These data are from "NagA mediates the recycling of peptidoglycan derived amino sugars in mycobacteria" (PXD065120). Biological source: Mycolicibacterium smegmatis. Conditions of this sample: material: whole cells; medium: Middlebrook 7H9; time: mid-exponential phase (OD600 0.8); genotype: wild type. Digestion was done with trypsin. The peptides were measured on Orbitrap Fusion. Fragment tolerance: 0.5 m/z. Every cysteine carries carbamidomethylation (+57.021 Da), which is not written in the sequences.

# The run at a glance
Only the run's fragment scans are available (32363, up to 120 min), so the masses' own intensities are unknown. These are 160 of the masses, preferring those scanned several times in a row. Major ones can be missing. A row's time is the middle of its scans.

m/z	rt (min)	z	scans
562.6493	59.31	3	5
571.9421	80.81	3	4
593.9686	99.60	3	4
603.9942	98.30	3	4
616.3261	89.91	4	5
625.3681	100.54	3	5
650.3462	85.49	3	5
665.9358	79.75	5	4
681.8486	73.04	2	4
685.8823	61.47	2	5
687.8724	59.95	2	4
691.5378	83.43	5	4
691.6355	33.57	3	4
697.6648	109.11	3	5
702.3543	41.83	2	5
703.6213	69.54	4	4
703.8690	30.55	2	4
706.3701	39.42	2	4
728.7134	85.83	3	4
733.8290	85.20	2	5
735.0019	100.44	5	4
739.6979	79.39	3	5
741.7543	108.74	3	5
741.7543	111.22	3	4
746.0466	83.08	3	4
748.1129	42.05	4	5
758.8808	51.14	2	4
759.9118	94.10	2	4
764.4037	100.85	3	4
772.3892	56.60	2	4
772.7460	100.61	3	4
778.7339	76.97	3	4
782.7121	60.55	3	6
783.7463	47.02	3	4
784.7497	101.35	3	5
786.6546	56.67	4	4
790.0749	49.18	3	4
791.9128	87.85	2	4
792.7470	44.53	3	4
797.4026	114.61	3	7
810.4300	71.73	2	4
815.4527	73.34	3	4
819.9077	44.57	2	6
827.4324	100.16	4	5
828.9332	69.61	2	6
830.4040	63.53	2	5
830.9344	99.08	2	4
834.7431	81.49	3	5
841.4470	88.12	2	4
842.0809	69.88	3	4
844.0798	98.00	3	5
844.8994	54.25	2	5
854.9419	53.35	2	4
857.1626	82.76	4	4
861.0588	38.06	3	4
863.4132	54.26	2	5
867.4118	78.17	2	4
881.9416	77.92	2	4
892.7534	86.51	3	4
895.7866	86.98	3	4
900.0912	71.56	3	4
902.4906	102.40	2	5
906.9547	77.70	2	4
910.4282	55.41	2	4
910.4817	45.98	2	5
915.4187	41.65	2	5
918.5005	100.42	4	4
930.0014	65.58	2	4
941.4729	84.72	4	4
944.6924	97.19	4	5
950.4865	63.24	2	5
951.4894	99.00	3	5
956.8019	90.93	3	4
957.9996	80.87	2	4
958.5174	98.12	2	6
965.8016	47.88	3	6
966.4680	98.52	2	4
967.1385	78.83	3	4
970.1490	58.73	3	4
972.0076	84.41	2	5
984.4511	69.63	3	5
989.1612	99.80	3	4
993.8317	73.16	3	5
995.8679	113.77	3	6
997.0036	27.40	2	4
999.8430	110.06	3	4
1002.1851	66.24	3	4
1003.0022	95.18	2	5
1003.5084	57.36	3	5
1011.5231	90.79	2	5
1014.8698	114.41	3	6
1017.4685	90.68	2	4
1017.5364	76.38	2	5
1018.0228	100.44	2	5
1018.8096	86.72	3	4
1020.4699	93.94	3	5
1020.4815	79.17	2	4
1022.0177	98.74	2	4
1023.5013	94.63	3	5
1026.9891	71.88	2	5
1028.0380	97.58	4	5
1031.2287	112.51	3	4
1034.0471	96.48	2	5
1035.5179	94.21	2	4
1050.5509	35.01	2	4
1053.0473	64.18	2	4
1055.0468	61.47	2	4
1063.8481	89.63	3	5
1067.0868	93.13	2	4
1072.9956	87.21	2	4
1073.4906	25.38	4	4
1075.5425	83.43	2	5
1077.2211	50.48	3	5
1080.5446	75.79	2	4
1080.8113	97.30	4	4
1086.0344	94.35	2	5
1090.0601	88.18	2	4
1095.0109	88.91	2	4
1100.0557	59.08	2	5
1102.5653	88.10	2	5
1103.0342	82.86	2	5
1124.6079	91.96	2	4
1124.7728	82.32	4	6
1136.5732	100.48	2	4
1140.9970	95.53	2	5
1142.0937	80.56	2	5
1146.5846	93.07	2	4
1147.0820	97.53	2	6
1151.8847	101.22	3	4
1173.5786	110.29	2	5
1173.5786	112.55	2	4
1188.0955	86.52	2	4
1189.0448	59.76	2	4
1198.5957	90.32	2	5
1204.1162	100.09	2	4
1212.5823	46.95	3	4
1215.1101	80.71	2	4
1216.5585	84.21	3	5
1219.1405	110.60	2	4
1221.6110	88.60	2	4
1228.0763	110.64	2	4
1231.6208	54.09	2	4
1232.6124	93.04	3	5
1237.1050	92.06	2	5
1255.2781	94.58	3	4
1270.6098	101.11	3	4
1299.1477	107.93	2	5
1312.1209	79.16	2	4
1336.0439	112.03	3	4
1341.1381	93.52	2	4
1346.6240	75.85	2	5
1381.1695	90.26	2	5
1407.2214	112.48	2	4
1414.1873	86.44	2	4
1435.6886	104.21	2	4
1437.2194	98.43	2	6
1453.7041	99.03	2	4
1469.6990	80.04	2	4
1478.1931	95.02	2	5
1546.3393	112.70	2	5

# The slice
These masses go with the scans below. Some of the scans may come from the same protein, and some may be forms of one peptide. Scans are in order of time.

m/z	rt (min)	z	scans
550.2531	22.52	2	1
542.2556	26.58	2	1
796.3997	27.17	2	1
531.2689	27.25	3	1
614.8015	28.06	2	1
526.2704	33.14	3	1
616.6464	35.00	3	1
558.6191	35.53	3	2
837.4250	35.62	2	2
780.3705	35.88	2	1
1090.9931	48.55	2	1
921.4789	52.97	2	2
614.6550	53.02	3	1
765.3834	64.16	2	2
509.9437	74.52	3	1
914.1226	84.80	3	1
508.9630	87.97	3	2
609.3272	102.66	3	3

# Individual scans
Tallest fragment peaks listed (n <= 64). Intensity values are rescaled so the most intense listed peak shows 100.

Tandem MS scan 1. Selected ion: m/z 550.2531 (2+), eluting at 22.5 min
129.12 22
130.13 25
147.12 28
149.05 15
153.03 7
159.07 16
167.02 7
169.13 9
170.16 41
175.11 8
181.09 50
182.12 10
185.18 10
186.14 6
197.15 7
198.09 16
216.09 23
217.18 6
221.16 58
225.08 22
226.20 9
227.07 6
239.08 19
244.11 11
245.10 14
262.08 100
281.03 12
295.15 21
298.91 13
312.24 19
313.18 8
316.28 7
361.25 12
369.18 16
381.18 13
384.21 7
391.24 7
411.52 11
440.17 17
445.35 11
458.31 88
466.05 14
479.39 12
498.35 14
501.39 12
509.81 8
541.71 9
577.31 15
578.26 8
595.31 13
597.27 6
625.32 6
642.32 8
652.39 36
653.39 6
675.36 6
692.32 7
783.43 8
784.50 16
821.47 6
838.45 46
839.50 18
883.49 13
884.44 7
Proposed peptide: NM(+15.99)WGHPVDK (0.99)
Protein: Acetyl-/propionyl-coenzyme A carboxylase AccE5 (MSMEI_1768, I7F9I8)
Marked peaks: 129.12 y1-18, 130.13 y1-17, 147.12 y1, 159.07 W immonium, 244.11 b2-18 or y2-18, 245.10 b2-17 or y2-17, 262.08 b2 or y2, 361.25 y3, 458.31 y4, 577.31 y5-18, 595.31 y5, 625.32 b5-17, 642.32 b5, 652.39 y6, 653.39 y6 M+1, 838.45 y7, 839.50 y7 M+1

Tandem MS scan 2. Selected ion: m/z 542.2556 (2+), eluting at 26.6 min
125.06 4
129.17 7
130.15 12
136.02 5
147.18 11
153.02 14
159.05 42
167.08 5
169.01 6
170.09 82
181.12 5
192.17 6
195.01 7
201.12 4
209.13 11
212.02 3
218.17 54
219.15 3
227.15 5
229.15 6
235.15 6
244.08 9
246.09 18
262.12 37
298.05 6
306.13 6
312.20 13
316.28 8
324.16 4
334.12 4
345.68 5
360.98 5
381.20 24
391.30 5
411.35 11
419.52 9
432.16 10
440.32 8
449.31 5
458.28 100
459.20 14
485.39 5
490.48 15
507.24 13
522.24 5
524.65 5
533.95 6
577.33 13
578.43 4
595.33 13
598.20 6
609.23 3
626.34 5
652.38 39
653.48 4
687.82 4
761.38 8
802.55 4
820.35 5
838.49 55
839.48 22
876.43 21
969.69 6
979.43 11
Relative to scan 1, this peptide measures about 16.00 Da lighter. Recurring here: that scan's y1, y4, y5, y6 and y7. Shifted by that mass: that scan's b5 to 626.34.
Proposed peptide: NMWGHPVDK (0.99)
Protein: Acetyl-/propionyl-coenzyme A carboxylase AccE5 (MSMEI_1768, I7F9I8)
Marked peaks: 129.17 y1-18, 130.15 y1-17, 147.18 y1, 159.05 W immonium, 218.17 a2, 229.15 b2-17, 244.08 y2-18, 246.09 b2, 262.12 y2, 432.16 b3, 440.32 y4-18, 458.28 y4, 459.20 y4 M+1, 485.39 y8^2, 577.33 y5-18, 578.43 y5-18 M+1, 595.33 y5, 609.23 b5-17, 626.34 b5, 652.38 y6, 653.48 y6 M+1, 820.35 y7-18, 838.49 y7, 839.48 y7 M+1

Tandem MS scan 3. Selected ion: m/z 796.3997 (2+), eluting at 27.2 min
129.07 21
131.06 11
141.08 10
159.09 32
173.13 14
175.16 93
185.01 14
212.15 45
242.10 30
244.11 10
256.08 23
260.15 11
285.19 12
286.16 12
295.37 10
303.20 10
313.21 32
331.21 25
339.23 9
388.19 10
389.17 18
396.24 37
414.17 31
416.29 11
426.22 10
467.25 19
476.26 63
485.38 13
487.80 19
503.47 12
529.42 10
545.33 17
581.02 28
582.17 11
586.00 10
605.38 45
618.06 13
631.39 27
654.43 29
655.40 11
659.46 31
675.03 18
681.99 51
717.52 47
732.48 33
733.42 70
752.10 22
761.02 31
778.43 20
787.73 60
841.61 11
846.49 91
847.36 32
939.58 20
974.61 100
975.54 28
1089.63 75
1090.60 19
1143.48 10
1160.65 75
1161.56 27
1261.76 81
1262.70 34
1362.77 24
Proposed peptide: ASATTADKLQESVDR (0.99)
Protein: Transcriptional regulator, TetR family protein (MSMEG_0859, A0QQS3)
Marked peaks: 131.06 a2, 141.08 b2-18, 159.09 b2, 175.16 y1, 212.15 b3-18, 303.20 a4, 313.21 b4-18, 331.21 b4, 389.17 y3, 414.17 b5-18, 476.26 y4, 485.38 b6-18, 487.80 y8^2, 545.33 y9^2, 581.02 y10^2, 605.38 y5, 631.39 y11^2, 681.99 y12^2, 717.52 y13^2, 733.42 y6, 752.10 y14-18^2, 761.02 y14^2, 787.73 precursor-18^2, 846.49 y7, 847.36 y7 M+1, 974.61 y8, 975.54 y8 M+1, 1089.63 y9, 1090.60 y9 M+1, 1160.65 y10, 1161.56 y10 M+1, 1261.76 y11, 1262.70 y11 M+1, 1362.77 y12

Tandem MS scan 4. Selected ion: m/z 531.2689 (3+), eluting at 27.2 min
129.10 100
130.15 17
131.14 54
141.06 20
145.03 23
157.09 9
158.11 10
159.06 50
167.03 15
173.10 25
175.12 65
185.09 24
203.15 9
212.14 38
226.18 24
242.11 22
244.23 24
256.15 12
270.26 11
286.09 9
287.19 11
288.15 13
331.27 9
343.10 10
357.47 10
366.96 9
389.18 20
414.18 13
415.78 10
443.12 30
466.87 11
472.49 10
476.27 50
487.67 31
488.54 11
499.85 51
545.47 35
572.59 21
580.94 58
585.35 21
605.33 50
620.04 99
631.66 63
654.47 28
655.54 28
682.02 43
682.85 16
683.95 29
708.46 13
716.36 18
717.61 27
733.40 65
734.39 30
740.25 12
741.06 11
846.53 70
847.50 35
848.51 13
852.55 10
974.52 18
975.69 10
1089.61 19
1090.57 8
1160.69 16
Same neutral mass as scan 3, at another charge and at about the same time. Shared peaks include that scan's y8^2, y9, y9^2, y10, y10^2, y11^2, y12^2 and y13^2.
Proposed peptide: ASATTADKLQESVDR (0.99)
Protein: Transcriptional regulator, TetR family protein (MSMEG_0859, A0QQS3)
Marked peaks: 131.14 a2, 141.06 b2-18, 157.09 y1-18, 158.11 y1-17, 159.06 b2, 175.12 y1, 212.14 b3-18, 331.27 b4, 389.18 y3, 414.18 b5-18, 476.27 y4, 487.67 y8^2, 545.47 y9^2, 580.94 y10^2, 605.33 y5, 631.66 y11^2, 682.02 y12^2, 708.46 y13-18^2, 716.36 y6-17, 717.61 y13^2, 733.40 y6, 734.39 y6 M+1, 846.53 y7, 847.50 y7 M+1, 974.52 y8, 975.69 y8 M+1, 1089.61 y9, 1090.57 y9 M+1, 1160.69 y10

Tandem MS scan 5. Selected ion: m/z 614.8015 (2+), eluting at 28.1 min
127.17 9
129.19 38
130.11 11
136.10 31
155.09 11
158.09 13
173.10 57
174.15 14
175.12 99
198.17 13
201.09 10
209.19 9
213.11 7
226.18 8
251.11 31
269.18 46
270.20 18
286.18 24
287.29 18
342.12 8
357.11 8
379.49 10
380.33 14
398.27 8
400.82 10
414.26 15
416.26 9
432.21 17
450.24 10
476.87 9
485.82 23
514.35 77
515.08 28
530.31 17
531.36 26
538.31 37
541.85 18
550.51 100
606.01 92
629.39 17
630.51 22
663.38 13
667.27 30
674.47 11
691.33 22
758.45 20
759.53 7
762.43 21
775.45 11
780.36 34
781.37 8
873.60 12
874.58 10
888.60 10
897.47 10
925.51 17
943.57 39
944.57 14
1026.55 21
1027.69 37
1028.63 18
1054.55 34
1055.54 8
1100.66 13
Proposed peptide: ERYIEAYER (0.99)
Protein: Phosphoribosylaminoimidazole-succinocarboxamide synthase (purC, A0R4I0)
Marked peaks: 136.10 Y immonium, 158.09 y1-17, 175.12 y1, 269.18 b2-17, 286.18 b2, 432.21 b3-17, 450.24 y3-17, 538.31 y4, 550.51 y8^2, 606.01 precursor-18^2, 663.38 a5, 667.27 y5, 691.33 b5, 762.43 b6, 780.36 y6, 781.37 y6 M+1, 897.47 a7, 925.51 b7, 943.57 y7, 944.57 y7 M+1, 1026.55 a8, 1054.55 b8, 1055.54 b8 M+1

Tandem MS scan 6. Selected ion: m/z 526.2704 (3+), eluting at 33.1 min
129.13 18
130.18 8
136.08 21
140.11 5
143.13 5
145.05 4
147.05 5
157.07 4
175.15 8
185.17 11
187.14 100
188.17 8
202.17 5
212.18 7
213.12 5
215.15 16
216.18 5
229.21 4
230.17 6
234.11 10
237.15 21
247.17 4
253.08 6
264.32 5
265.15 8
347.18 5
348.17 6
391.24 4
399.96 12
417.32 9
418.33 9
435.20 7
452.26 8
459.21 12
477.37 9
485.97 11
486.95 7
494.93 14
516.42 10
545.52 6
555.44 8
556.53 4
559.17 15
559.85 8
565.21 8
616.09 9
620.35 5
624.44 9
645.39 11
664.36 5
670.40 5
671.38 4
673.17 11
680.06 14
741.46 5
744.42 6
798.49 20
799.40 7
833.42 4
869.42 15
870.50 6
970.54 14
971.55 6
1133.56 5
Proposed peptide: TLQTYTAGADHALSK (0.99)
Protein: Phosphoribosylaminoimidazole-succinocarboxamide synthase (purC, A0R4I0)
Marked peaks: 129.13 y1-18, 136.08 Y immonium, 147.05 y1, 187.14 a2, 215.15 b2, 234.11 y2, 347.18 y3, 399.96 y8^2, 418.33 y4, 435.20 y9^2, 485.97 y10^2, 555.44 y5, 616.09 b12^2, 670.40 y6, 741.46 y7, 798.49 y8, 799.40 y8 M+1, 869.42 y9, 870.50 y9 M+1, 970.54 y10, 971.55 y10 M+1, 1133.56 y11

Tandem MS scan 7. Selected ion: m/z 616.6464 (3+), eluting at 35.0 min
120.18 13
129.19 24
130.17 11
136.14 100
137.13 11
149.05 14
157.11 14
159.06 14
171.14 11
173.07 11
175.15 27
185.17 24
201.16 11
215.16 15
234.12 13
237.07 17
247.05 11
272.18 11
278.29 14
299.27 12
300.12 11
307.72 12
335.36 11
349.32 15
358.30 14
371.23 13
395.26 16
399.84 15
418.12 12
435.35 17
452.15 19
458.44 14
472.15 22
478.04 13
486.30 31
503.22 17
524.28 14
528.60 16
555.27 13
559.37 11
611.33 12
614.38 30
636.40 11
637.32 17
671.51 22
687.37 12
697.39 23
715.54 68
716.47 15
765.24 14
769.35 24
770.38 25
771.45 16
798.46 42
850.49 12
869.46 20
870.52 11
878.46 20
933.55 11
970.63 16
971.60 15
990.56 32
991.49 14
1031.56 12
Relative to scan 6, the neutral mass is about 271.13 Da heavier. Recurring here: that scan's y2, y5, y8, y8^2, y9, y9^2 and y10. Shifted by that mass: that scan's b2 to 486.30 (b4 here).
Proposed peptide: DRTLQTYTAGADHALSK (0.99)
Protein: Phosphoribosylaminoimidazole-succinocarboxamide synthase (purC, A0R4I0)
Marked peaks: 129.19 y1-18, 136.14 Y immonium, 234.12 y2, 272.18 b2, 278.29 y5^2, 307.72 b5^2, 358.30 b6^2, 371.23 y7^2, 399.84 y8^2, 435.35 y9^2, 486.30 b4, 555.27 y5, 614.38 b5, 687.37 a6, 697.39 b6-18, 715.54 b6, 716.47 b6 M+1, 798.46 y8, 850.49 a7, 869.46 y9, 870.52 y9 M+1, 878.46 b7, 970.63 y10

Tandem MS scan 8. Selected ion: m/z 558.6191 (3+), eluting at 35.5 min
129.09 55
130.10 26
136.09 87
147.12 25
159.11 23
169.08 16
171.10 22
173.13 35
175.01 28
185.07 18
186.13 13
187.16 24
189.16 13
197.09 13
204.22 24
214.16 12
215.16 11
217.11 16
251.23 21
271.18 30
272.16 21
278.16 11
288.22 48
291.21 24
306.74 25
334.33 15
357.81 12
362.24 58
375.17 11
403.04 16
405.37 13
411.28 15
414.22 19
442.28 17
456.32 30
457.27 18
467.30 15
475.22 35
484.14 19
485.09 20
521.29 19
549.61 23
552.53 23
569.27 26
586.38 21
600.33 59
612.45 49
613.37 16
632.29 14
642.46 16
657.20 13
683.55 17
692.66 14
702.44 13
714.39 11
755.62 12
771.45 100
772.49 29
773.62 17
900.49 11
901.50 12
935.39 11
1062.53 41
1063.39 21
Proposed peptide: MRPALSDYQHLASGK (0.99)
Protein: Phosphoribosylaminoimidazole-succinocarboxamide synthase (purC, A0R4I0)
Marked peaks: 129.09 y1-18, 136.09 Y immonium, 147.12 y1, 187.16 y2-17, 204.22 y2, 271.18 b2-17, 288.22 b2, 291.21 y3, 306.74 y6^2, 362.24 y4, 456.32 b4, 475.22 y5, 569.27 b5, 600.33 b10^2, 612.45 y6, 613.37 y6 M+1, 657.20 b11^2, 683.55 b12-18^2, 692.66 b12^2, 771.45 b7, 772.49 b7 M+1, 1062.53 b9, 1063.39 b9 M+1

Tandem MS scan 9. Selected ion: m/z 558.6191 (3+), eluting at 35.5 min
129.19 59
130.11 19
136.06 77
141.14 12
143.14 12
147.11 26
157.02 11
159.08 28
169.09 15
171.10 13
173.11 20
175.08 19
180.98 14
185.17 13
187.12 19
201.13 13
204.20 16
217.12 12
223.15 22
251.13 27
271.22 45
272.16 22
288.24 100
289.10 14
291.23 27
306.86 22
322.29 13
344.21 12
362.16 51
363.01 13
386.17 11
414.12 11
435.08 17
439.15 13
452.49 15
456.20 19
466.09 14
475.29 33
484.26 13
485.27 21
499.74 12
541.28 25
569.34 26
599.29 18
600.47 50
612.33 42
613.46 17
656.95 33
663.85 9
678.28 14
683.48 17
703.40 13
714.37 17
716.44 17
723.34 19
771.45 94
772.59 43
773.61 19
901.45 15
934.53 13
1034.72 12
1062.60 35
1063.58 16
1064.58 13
The same precursor as scan 8 and at about the same time. The peaks in common include that scan's b11^2, y1, y2, y3, y4, y5, y6 and y6^2.
Proposed peptide: MRPALSDYQHLASGK (0.99)
Protein: Phosphoribosylaminoimidazole-succinocarboxamide synthase (purC, A0R4I0)
Marked peaks: 129.19 y1-18, 136.06 Y immonium, 147.11 y1, 187.12 y2-17, 204.20 y2, 288.24 b2, 291.23 y3, 306.86 y6^2, 344.21 y4-18, 362.16 y4, 363.01 y4 M+1, 386.17 b7^2, 452.49 y8^2, 456.20 b4, 475.29 y5, 569.34 b5, 600.47 b10^2, 612.33 y6, 613.46 y6 M+1, 656.95 b11^2, 683.48 b12-18^2, 771.45 b7, 772.59 b7 M+1, 934.53 b8, 1062.60 b9, 1063.58 b9 M+1

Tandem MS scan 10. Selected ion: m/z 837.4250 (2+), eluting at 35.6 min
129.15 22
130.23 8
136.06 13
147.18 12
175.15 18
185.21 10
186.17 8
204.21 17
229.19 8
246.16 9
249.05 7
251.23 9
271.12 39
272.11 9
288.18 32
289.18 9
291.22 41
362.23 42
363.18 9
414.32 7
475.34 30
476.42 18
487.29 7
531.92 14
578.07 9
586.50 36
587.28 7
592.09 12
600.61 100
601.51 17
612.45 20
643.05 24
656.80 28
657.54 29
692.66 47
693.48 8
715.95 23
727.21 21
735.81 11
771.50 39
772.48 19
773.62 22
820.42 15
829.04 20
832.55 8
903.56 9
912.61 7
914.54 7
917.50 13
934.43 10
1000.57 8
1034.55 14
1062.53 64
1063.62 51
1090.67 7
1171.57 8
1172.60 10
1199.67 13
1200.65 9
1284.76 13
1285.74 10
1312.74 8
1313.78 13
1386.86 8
The same neutral mass as scan 8, in a different charge state and at about the same time. Recurring here: that scan's b10^2, b12^2, y1, y2, y3, y4, y5 and y6.
Proposed peptide: MRPALSDYQHLASGK (0.99)
Protein: Phosphoribosylaminoimidazole-succinocarboxamide synthase (purC, A0R4I0)
Marked peaks: 129.15 y1-18, 136.06 Y immonium, 147.18 y1, 204.21 y2, 271.12 b2-17, 288.18 b2, 291.22 y3, 362.23 y4, 363.18 y4 M+1, 475.34 y5, 531.92 b9^2, 600.61 b10^2, 612.45 y6, 692.66 b12^2, 771.50 b7, 772.48 b7 M+1, 903.56 y8, 917.50 b8-17, 934.43 b8, 1000.57 y9-18, 1034.55 a9, 1062.53 b9, 1063.62 b9 M+1, 1171.57 a10, 1199.67 b10, 1312.74 b11, 1386.86 y13

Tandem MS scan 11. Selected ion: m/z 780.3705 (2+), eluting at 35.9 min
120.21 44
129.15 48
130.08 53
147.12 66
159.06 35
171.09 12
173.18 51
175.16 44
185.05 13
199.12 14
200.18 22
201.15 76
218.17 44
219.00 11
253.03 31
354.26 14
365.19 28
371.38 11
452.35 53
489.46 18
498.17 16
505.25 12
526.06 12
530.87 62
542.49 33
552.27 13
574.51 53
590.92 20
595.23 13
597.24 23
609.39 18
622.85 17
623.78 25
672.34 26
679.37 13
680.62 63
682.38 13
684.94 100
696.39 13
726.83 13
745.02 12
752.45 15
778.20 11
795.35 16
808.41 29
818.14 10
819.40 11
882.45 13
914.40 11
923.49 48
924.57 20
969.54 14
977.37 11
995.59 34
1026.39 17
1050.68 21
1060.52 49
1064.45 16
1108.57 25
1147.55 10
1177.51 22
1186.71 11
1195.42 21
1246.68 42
Proposed peptide: AEIGEHDENISFAK (0.99)
Protein: Phosphoribosylaminoimidazole-succinocarboxamide synthase (purC, A0R4I0)
Marked peaks: 120.21 F immonium, 129.15 y1-18, 130.08 y1-17, 147.12 y1, 173.18 a2, 200.18 y2-18, 201.15 b2, 218.17 y2, 365.19 y3, 452.35 y4, 530.87 y9^2, 595.23 y10^2, 609.39 a6, 623.78 y11^2, 679.37 y6, 680.62 y12^2, 745.02 y13^2, 752.45 b7, 808.41 y7, 923.49 y8, 924.57 y8 M+1, 977.37 b9-18, 995.59 b9, 1060.52 y9, 1108.57 b10, 1177.51 b11-18, 1195.42 b11, 1246.68 y11

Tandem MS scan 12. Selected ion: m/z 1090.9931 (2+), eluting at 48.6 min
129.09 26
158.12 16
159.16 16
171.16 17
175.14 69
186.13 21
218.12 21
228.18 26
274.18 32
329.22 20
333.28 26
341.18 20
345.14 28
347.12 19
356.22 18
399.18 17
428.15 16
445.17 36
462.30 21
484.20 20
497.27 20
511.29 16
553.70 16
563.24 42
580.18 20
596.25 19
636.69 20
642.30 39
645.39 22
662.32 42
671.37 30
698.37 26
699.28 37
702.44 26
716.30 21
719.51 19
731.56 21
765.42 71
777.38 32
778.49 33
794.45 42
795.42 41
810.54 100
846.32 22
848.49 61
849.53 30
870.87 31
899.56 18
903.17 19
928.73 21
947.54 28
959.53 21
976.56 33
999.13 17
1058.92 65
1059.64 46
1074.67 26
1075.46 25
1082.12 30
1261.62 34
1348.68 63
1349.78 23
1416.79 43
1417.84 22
Proposed peptide: SGANDSTTVSGEVQADVTDEAK (0.99)
Protein: Acetyl-/propionyl-coenzyme A carboxylase AccE5 (MSMEI_1768, I7F9I8)
Marked peaks: 129.09 y1-18, 218.12 y2, 329.22 y3-18, 347.12 y3, 428.15 b5-17, 445.17 b5, 462.30 y4, 563.24 y5, 645.39 y6-17, 662.32 y6, 716.30 b8-18, 777.38 y7, 848.49 y8, 849.53 y8 M+1, 959.53 b11-18 or y9-17, 976.56 y9, 1082.12 precursor-18^2, 1261.62 y12, 1348.68 y13, 1349.78 y13 M+1

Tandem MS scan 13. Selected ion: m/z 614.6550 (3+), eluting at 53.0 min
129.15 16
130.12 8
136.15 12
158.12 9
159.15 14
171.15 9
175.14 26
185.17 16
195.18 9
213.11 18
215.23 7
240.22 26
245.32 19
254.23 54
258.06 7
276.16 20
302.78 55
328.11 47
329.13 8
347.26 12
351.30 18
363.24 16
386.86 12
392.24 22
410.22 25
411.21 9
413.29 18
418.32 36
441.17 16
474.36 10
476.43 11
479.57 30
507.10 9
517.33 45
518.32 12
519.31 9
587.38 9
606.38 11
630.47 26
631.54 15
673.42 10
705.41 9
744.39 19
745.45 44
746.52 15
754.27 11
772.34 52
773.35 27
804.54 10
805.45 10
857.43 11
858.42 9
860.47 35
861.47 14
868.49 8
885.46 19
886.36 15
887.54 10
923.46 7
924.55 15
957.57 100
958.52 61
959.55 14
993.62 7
Proposed peptide: HGNTPPPALPDDIVAATR (0.99)
Protein: Phosphoribosylaminoimidazole-succinocarboxamide synthase (purC, A0R4I0)
Marked peaks: 158.12 y1-17, 175.14 y1, 195.18 b2, 254.23 b5^2, 258.06 y2-18, 276.16 y2, 302.78 b6^2, 347.26 y3, 351.30 b7^2, 386.86 b8^2, 410.22 b4, 411.21 b4 M+1, 418.32 y4, 479.57 y9^2, 517.33 y5, 518.32 y5 M+1, 630.47 y6, 744.39 a8, 745.45 y7, 746.52 y7 M+1, 772.34 b8, 773.35 b8 M+1, 860.47 y8, 861.47 y8 M+1, 868.49 b9-17, 885.46 b9, 957.57 y9, 958.52 y9 M+1

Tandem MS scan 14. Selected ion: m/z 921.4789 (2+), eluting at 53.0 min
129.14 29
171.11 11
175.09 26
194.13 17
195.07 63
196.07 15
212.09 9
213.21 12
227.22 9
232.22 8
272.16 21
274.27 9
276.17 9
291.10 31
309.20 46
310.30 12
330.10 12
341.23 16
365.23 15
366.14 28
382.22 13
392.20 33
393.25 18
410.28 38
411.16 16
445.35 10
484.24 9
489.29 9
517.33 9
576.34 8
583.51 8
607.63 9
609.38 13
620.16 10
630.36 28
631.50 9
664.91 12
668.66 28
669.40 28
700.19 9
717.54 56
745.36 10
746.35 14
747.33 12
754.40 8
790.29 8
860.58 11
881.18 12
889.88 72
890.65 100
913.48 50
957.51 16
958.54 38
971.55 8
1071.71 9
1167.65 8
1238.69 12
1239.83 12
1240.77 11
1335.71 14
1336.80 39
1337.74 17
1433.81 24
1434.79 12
Same neutral mass as scan 13, at another charge and at about the same time. Shared peaks include scan 13's b4, y1, y2, y5, y6, y7, y8 and y9.
Proposed peptide: HGNTPPPALPDDIVAATR (0.99)
Protein: Phosphoribosylaminoimidazole-succinocarboxamide synthase (purC, A0R4I0)
Marked peaks: 175.09 y1, 195.07 b2, 276.17 y2, 291.10 b3-18, 309.20 b3, 330.10 y3-17, 382.22 a4, 392.20 b4-18, 410.28 b4, 489.29 b5-18, 517.33 y5, 576.34 a6, 630.36 y6, 631.50 y6 M+1, 668.66 y13^2, 745.36 y7, 754.40 b8-18, 860.58 y8, 957.51 y9, 1238.69 y12, 1335.71 y13

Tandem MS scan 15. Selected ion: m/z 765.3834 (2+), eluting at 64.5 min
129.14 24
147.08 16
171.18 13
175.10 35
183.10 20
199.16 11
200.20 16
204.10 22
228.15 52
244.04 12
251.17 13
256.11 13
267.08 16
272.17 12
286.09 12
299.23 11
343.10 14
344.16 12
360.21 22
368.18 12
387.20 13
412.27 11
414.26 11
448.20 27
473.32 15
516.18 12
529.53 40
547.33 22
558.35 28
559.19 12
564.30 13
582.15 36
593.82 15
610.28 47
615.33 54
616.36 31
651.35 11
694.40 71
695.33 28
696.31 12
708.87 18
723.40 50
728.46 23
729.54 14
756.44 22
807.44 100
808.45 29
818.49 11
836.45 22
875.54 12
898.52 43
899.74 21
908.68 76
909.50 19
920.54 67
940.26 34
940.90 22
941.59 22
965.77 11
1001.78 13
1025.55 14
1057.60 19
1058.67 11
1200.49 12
Proposed peptide: IDDEHLLFVASDR (0.99)
Protein: Phosphoribosylaminoimidazole-succinocarboxamide synthase (purC, A0R4I0)
Marked peaks: 175.10 y1, 272.17 y2-18, 344.16 b3, 360.21 y3-17, 448.20 y4, 473.32 b4, 529.53 y9^2, 547.33 y5, 593.82 y10^2, 610.28 b5, 651.35 y11^2, 694.40 y6, 695.33 y6 M+1, 708.87 y12^2, 723.40 b6, 756.44 precursor-18^2, 807.44 y7, 808.45 y7 M+1, 818.49 b7-18, 836.45 b7, 920.54 y8, 1057.60 y9, 1058.67 y9 M+1

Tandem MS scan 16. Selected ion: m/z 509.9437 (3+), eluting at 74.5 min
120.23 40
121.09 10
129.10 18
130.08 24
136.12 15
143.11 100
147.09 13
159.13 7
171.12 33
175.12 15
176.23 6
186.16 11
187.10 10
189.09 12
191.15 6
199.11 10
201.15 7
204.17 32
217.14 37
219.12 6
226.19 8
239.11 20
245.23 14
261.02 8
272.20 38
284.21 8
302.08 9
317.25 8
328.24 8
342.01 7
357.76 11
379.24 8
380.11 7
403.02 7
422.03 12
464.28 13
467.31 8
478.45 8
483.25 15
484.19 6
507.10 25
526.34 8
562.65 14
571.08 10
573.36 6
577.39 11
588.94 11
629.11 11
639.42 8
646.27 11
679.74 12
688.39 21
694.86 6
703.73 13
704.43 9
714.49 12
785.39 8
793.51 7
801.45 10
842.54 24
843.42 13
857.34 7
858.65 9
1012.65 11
Proposed peptide: GLTDEGLGAHLFLGK (0.99)
Protein: Ribonuclease 3 (rnc, A0QV20)
Marked peaks: 120.23 F immonium, 129.10 y1-18, 130.08 y1-17, 143.11 a2, 147.09 y1, 159.13 y3^2, 171.12 b2, 186.16 y2-18, 204.17 y2, 272.20 b3, 317.25 y3, 357.76 y6^2, 422.03 y8^2, 464.28 y4, 467.31 b10-18^2, 478.45 y9^2, 507.10 y10^2, 573.36 b6, 577.39 y5, 629.11 y12^2, 679.74 y13^2, 714.49 y6, 785.39 y7, 842.54 y8, 843.42 y8 M+1, 1012.65 y10

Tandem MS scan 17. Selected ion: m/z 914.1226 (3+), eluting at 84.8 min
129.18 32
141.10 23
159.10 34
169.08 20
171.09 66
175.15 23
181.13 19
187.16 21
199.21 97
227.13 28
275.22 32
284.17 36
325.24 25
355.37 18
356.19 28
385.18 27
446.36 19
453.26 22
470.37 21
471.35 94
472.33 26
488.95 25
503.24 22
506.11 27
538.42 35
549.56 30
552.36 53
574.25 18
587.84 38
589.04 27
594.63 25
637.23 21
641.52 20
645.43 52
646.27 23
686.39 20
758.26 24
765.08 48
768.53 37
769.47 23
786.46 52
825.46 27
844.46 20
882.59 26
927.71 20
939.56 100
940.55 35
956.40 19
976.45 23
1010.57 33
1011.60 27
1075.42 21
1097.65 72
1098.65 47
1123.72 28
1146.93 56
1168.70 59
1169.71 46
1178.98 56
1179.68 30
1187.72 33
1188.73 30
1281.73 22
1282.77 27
Proposed peptide: GEPTPEEM(+15.99)AALM(+15.99)AVLASAGGGPAEPVKK (0.99)
Protein: Acetyl-/propionyl-coenzyme A carboxylase AccE5 (MSMEI_1768, I7F9I8)
Marked peaks: 129.18 y1-18, 159.10 a2, 169.08 b2-18, 187.16 b2, 275.22 y2, 284.17 b3, 385.18 b4, 453.26 y4-18, 470.37 y10^2, 471.35 y4, 472.33 y4 M+1, 549.56 y12^2, 641.52 y14^2, 768.53 y7, 769.47 y7 M+1, 825.46 y8, 882.59 y9, 927.71 y20^2, 939.56 y10, 940.55 y10 M+1, 1010.57 y11, 1011.60 y11 M+1, 1097.65 y12, 1098.65 y12 M+1, 1168.70 y13, 1169.71 y13 M+1, 1178.98 y24^2, 1281.73 y14

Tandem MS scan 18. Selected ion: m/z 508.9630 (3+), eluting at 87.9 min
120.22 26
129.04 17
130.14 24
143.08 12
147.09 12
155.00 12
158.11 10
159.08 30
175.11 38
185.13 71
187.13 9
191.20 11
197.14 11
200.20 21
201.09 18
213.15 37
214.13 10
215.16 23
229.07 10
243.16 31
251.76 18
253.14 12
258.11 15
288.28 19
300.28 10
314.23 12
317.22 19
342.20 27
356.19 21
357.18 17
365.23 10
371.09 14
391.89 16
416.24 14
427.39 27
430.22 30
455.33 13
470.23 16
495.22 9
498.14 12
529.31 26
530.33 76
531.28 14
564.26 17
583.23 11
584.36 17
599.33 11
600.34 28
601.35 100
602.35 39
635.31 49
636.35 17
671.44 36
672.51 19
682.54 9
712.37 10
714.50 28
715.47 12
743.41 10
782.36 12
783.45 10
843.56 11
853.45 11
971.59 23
Proposed peptide: VIELVGAELANQLR (0.99)
Protein: Phosphoribosylaminoimidazole-succinocarboxamide synthase (purC, A0R4I0)
Marked peaks: 158.11 y1-17, 175.11 y1, 185.13 a2, 213.15 b2, 288.28 y2, 314.23 a3, 342.20 b3, 416.24 y3, 455.33 b4, 530.33 y4, 531.28 y4 M+1, 584.36 y5-17, 601.35 y5, 602.35 y5 M+1, 714.50 y6, 715.47 y6 M+1, 843.56 y7, 971.59 y9

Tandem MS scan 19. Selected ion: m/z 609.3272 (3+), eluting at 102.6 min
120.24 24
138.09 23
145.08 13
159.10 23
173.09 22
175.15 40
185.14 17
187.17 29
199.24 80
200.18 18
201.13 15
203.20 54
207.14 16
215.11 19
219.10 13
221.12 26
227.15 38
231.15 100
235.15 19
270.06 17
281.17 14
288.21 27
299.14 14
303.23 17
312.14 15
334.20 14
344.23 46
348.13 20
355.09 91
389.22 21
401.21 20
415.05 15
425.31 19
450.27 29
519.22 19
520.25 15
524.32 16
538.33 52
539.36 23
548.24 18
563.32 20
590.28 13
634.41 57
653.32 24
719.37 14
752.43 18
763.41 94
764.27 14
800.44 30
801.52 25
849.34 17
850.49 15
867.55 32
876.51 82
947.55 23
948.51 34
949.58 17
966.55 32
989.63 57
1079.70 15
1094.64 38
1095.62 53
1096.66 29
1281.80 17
Proposed peptide: ILTAM(+15.99)SVFFFDHLLR (0.99)
Protein: Phosphoribosylaminoimidazole-succinocarboxamide synthase (purC, A0R4I0)
Marked peaks: 175.15 y1, 199.24 a2, 227.15 b2, 288.21 y2, 401.21 y3, 538.33 y4, 539.36 y4 M+1, 548.24 y8^2, 653.32 y5, 800.44 y6, 947.55 y7, 1094.64 y8

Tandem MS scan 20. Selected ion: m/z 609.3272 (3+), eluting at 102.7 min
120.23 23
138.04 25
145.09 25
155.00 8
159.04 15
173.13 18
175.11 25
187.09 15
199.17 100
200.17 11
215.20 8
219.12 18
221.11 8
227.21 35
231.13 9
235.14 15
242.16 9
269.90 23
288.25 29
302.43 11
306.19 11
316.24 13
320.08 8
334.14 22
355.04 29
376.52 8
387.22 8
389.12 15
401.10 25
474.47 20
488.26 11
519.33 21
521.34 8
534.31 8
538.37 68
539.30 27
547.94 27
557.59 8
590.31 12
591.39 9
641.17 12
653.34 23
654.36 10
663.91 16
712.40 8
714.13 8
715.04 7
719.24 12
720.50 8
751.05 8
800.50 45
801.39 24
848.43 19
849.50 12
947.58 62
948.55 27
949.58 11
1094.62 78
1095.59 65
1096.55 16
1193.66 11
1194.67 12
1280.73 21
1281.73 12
Same precursor as scan 19 and at about the same time. Recurring here: that scan's y1, y2, y4, y5, y6, y7, y8 and y8^2.
Proposed peptide: ILTAM(+15.99)SVFFFDHLLR (0.99)
Protein: Phosphoribosylaminoimidazole-succinocarboxamide synthase (purC, A0R4I0)
Marked peaks: 120.23 F immonium, 175.11 y1, 199.17 a2, 227.21 b2, 269.90 y4^2, 288.25 y2, 474.47 y7^2, 521.34 y4-17, 534.31 y13^3, 538.37 y4, 539.30 y4 M+1, 547.94 y8^2, 641.17 y10^2, 653.34 y5, 654.36 y5 M+1, 800.50 y6, 801.39 y6 M+1, 947.58 y7, 948.55 y7 M+1, 1094.62 y8, 1095.59 y8 M+1, 1193.66 y9, 1280.73 y10, 1281.73 y10 M+1

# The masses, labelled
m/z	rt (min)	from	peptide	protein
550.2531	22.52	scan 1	NM(+15.99)WGHPVDK	Acetyl-/propionyl-coenzyme A carboxylase AccE5 (I7F9I8)
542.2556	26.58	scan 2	NMWGHPVDK	Acetyl-/propionyl-coenzyme A carboxylase AccE5 (I7F9I8)
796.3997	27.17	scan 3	ASATTADKLQESVDR	Transcriptional regulator, TetR family protein (A0QQS3)
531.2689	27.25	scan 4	ASATTADKLQESVDR	Transcriptional regulator, TetR family protein (A0QQS3)
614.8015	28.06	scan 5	ERYIEAYER	purC
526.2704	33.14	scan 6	TLQTYTAGADHALSK	purC
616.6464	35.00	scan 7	DRTLQTYTAGADHALSK	purC
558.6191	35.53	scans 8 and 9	MRPALSDYQHLASGK	purC
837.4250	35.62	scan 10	MRPALSDYQHLASGK	purC
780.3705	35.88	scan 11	AEIGEHDENISFAK	purC
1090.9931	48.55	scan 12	SGANDSTTVSGEVQADVTDEAK	Acetyl-/propionyl-coenzyme A carboxylase AccE5 (I7F9I8)
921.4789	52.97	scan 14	HGNTPPPALPDDIVAATR	purC
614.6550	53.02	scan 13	HGNTPPPALPDDIVAATR	purC
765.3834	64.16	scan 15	IDDEHLLFVASDR	purC
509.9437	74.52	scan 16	GLTDEGLGAHLFLGK	rnc
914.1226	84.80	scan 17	GEPTPEEM(+15.99)AALM(+15.99)AVLASAGGGPAEPVKK	Acetyl-/propionyl-coenzyme A carboxylase AccE5 (I7F9I8)
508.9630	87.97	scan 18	VIELVGAELANQLR	purC
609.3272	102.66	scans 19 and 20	ILTAM(+15.99)SVFFFDHLLR	purC

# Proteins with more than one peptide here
- Scans 1, 2, 12 and 17: 3 peptides of Acetyl-/propionyl-coenzyme A carboxylase AccE5 (MSMEI_1768, I7F9I8). These scans cover residues 2-23, 35-62 and 65-73 of its 94 residues.
- Scans 5, 6, 7, 8, 9, 10, 11, 13, 14, 15, 18, 19 and 20: 9 peptides of Phosphoribosylaminoimidazole-succinocarboxamide synthase (purC, A0R4I0). These scans cover residues 1-15, 22-34, 52-66, 150-194 and 261-287 of its 299 residues.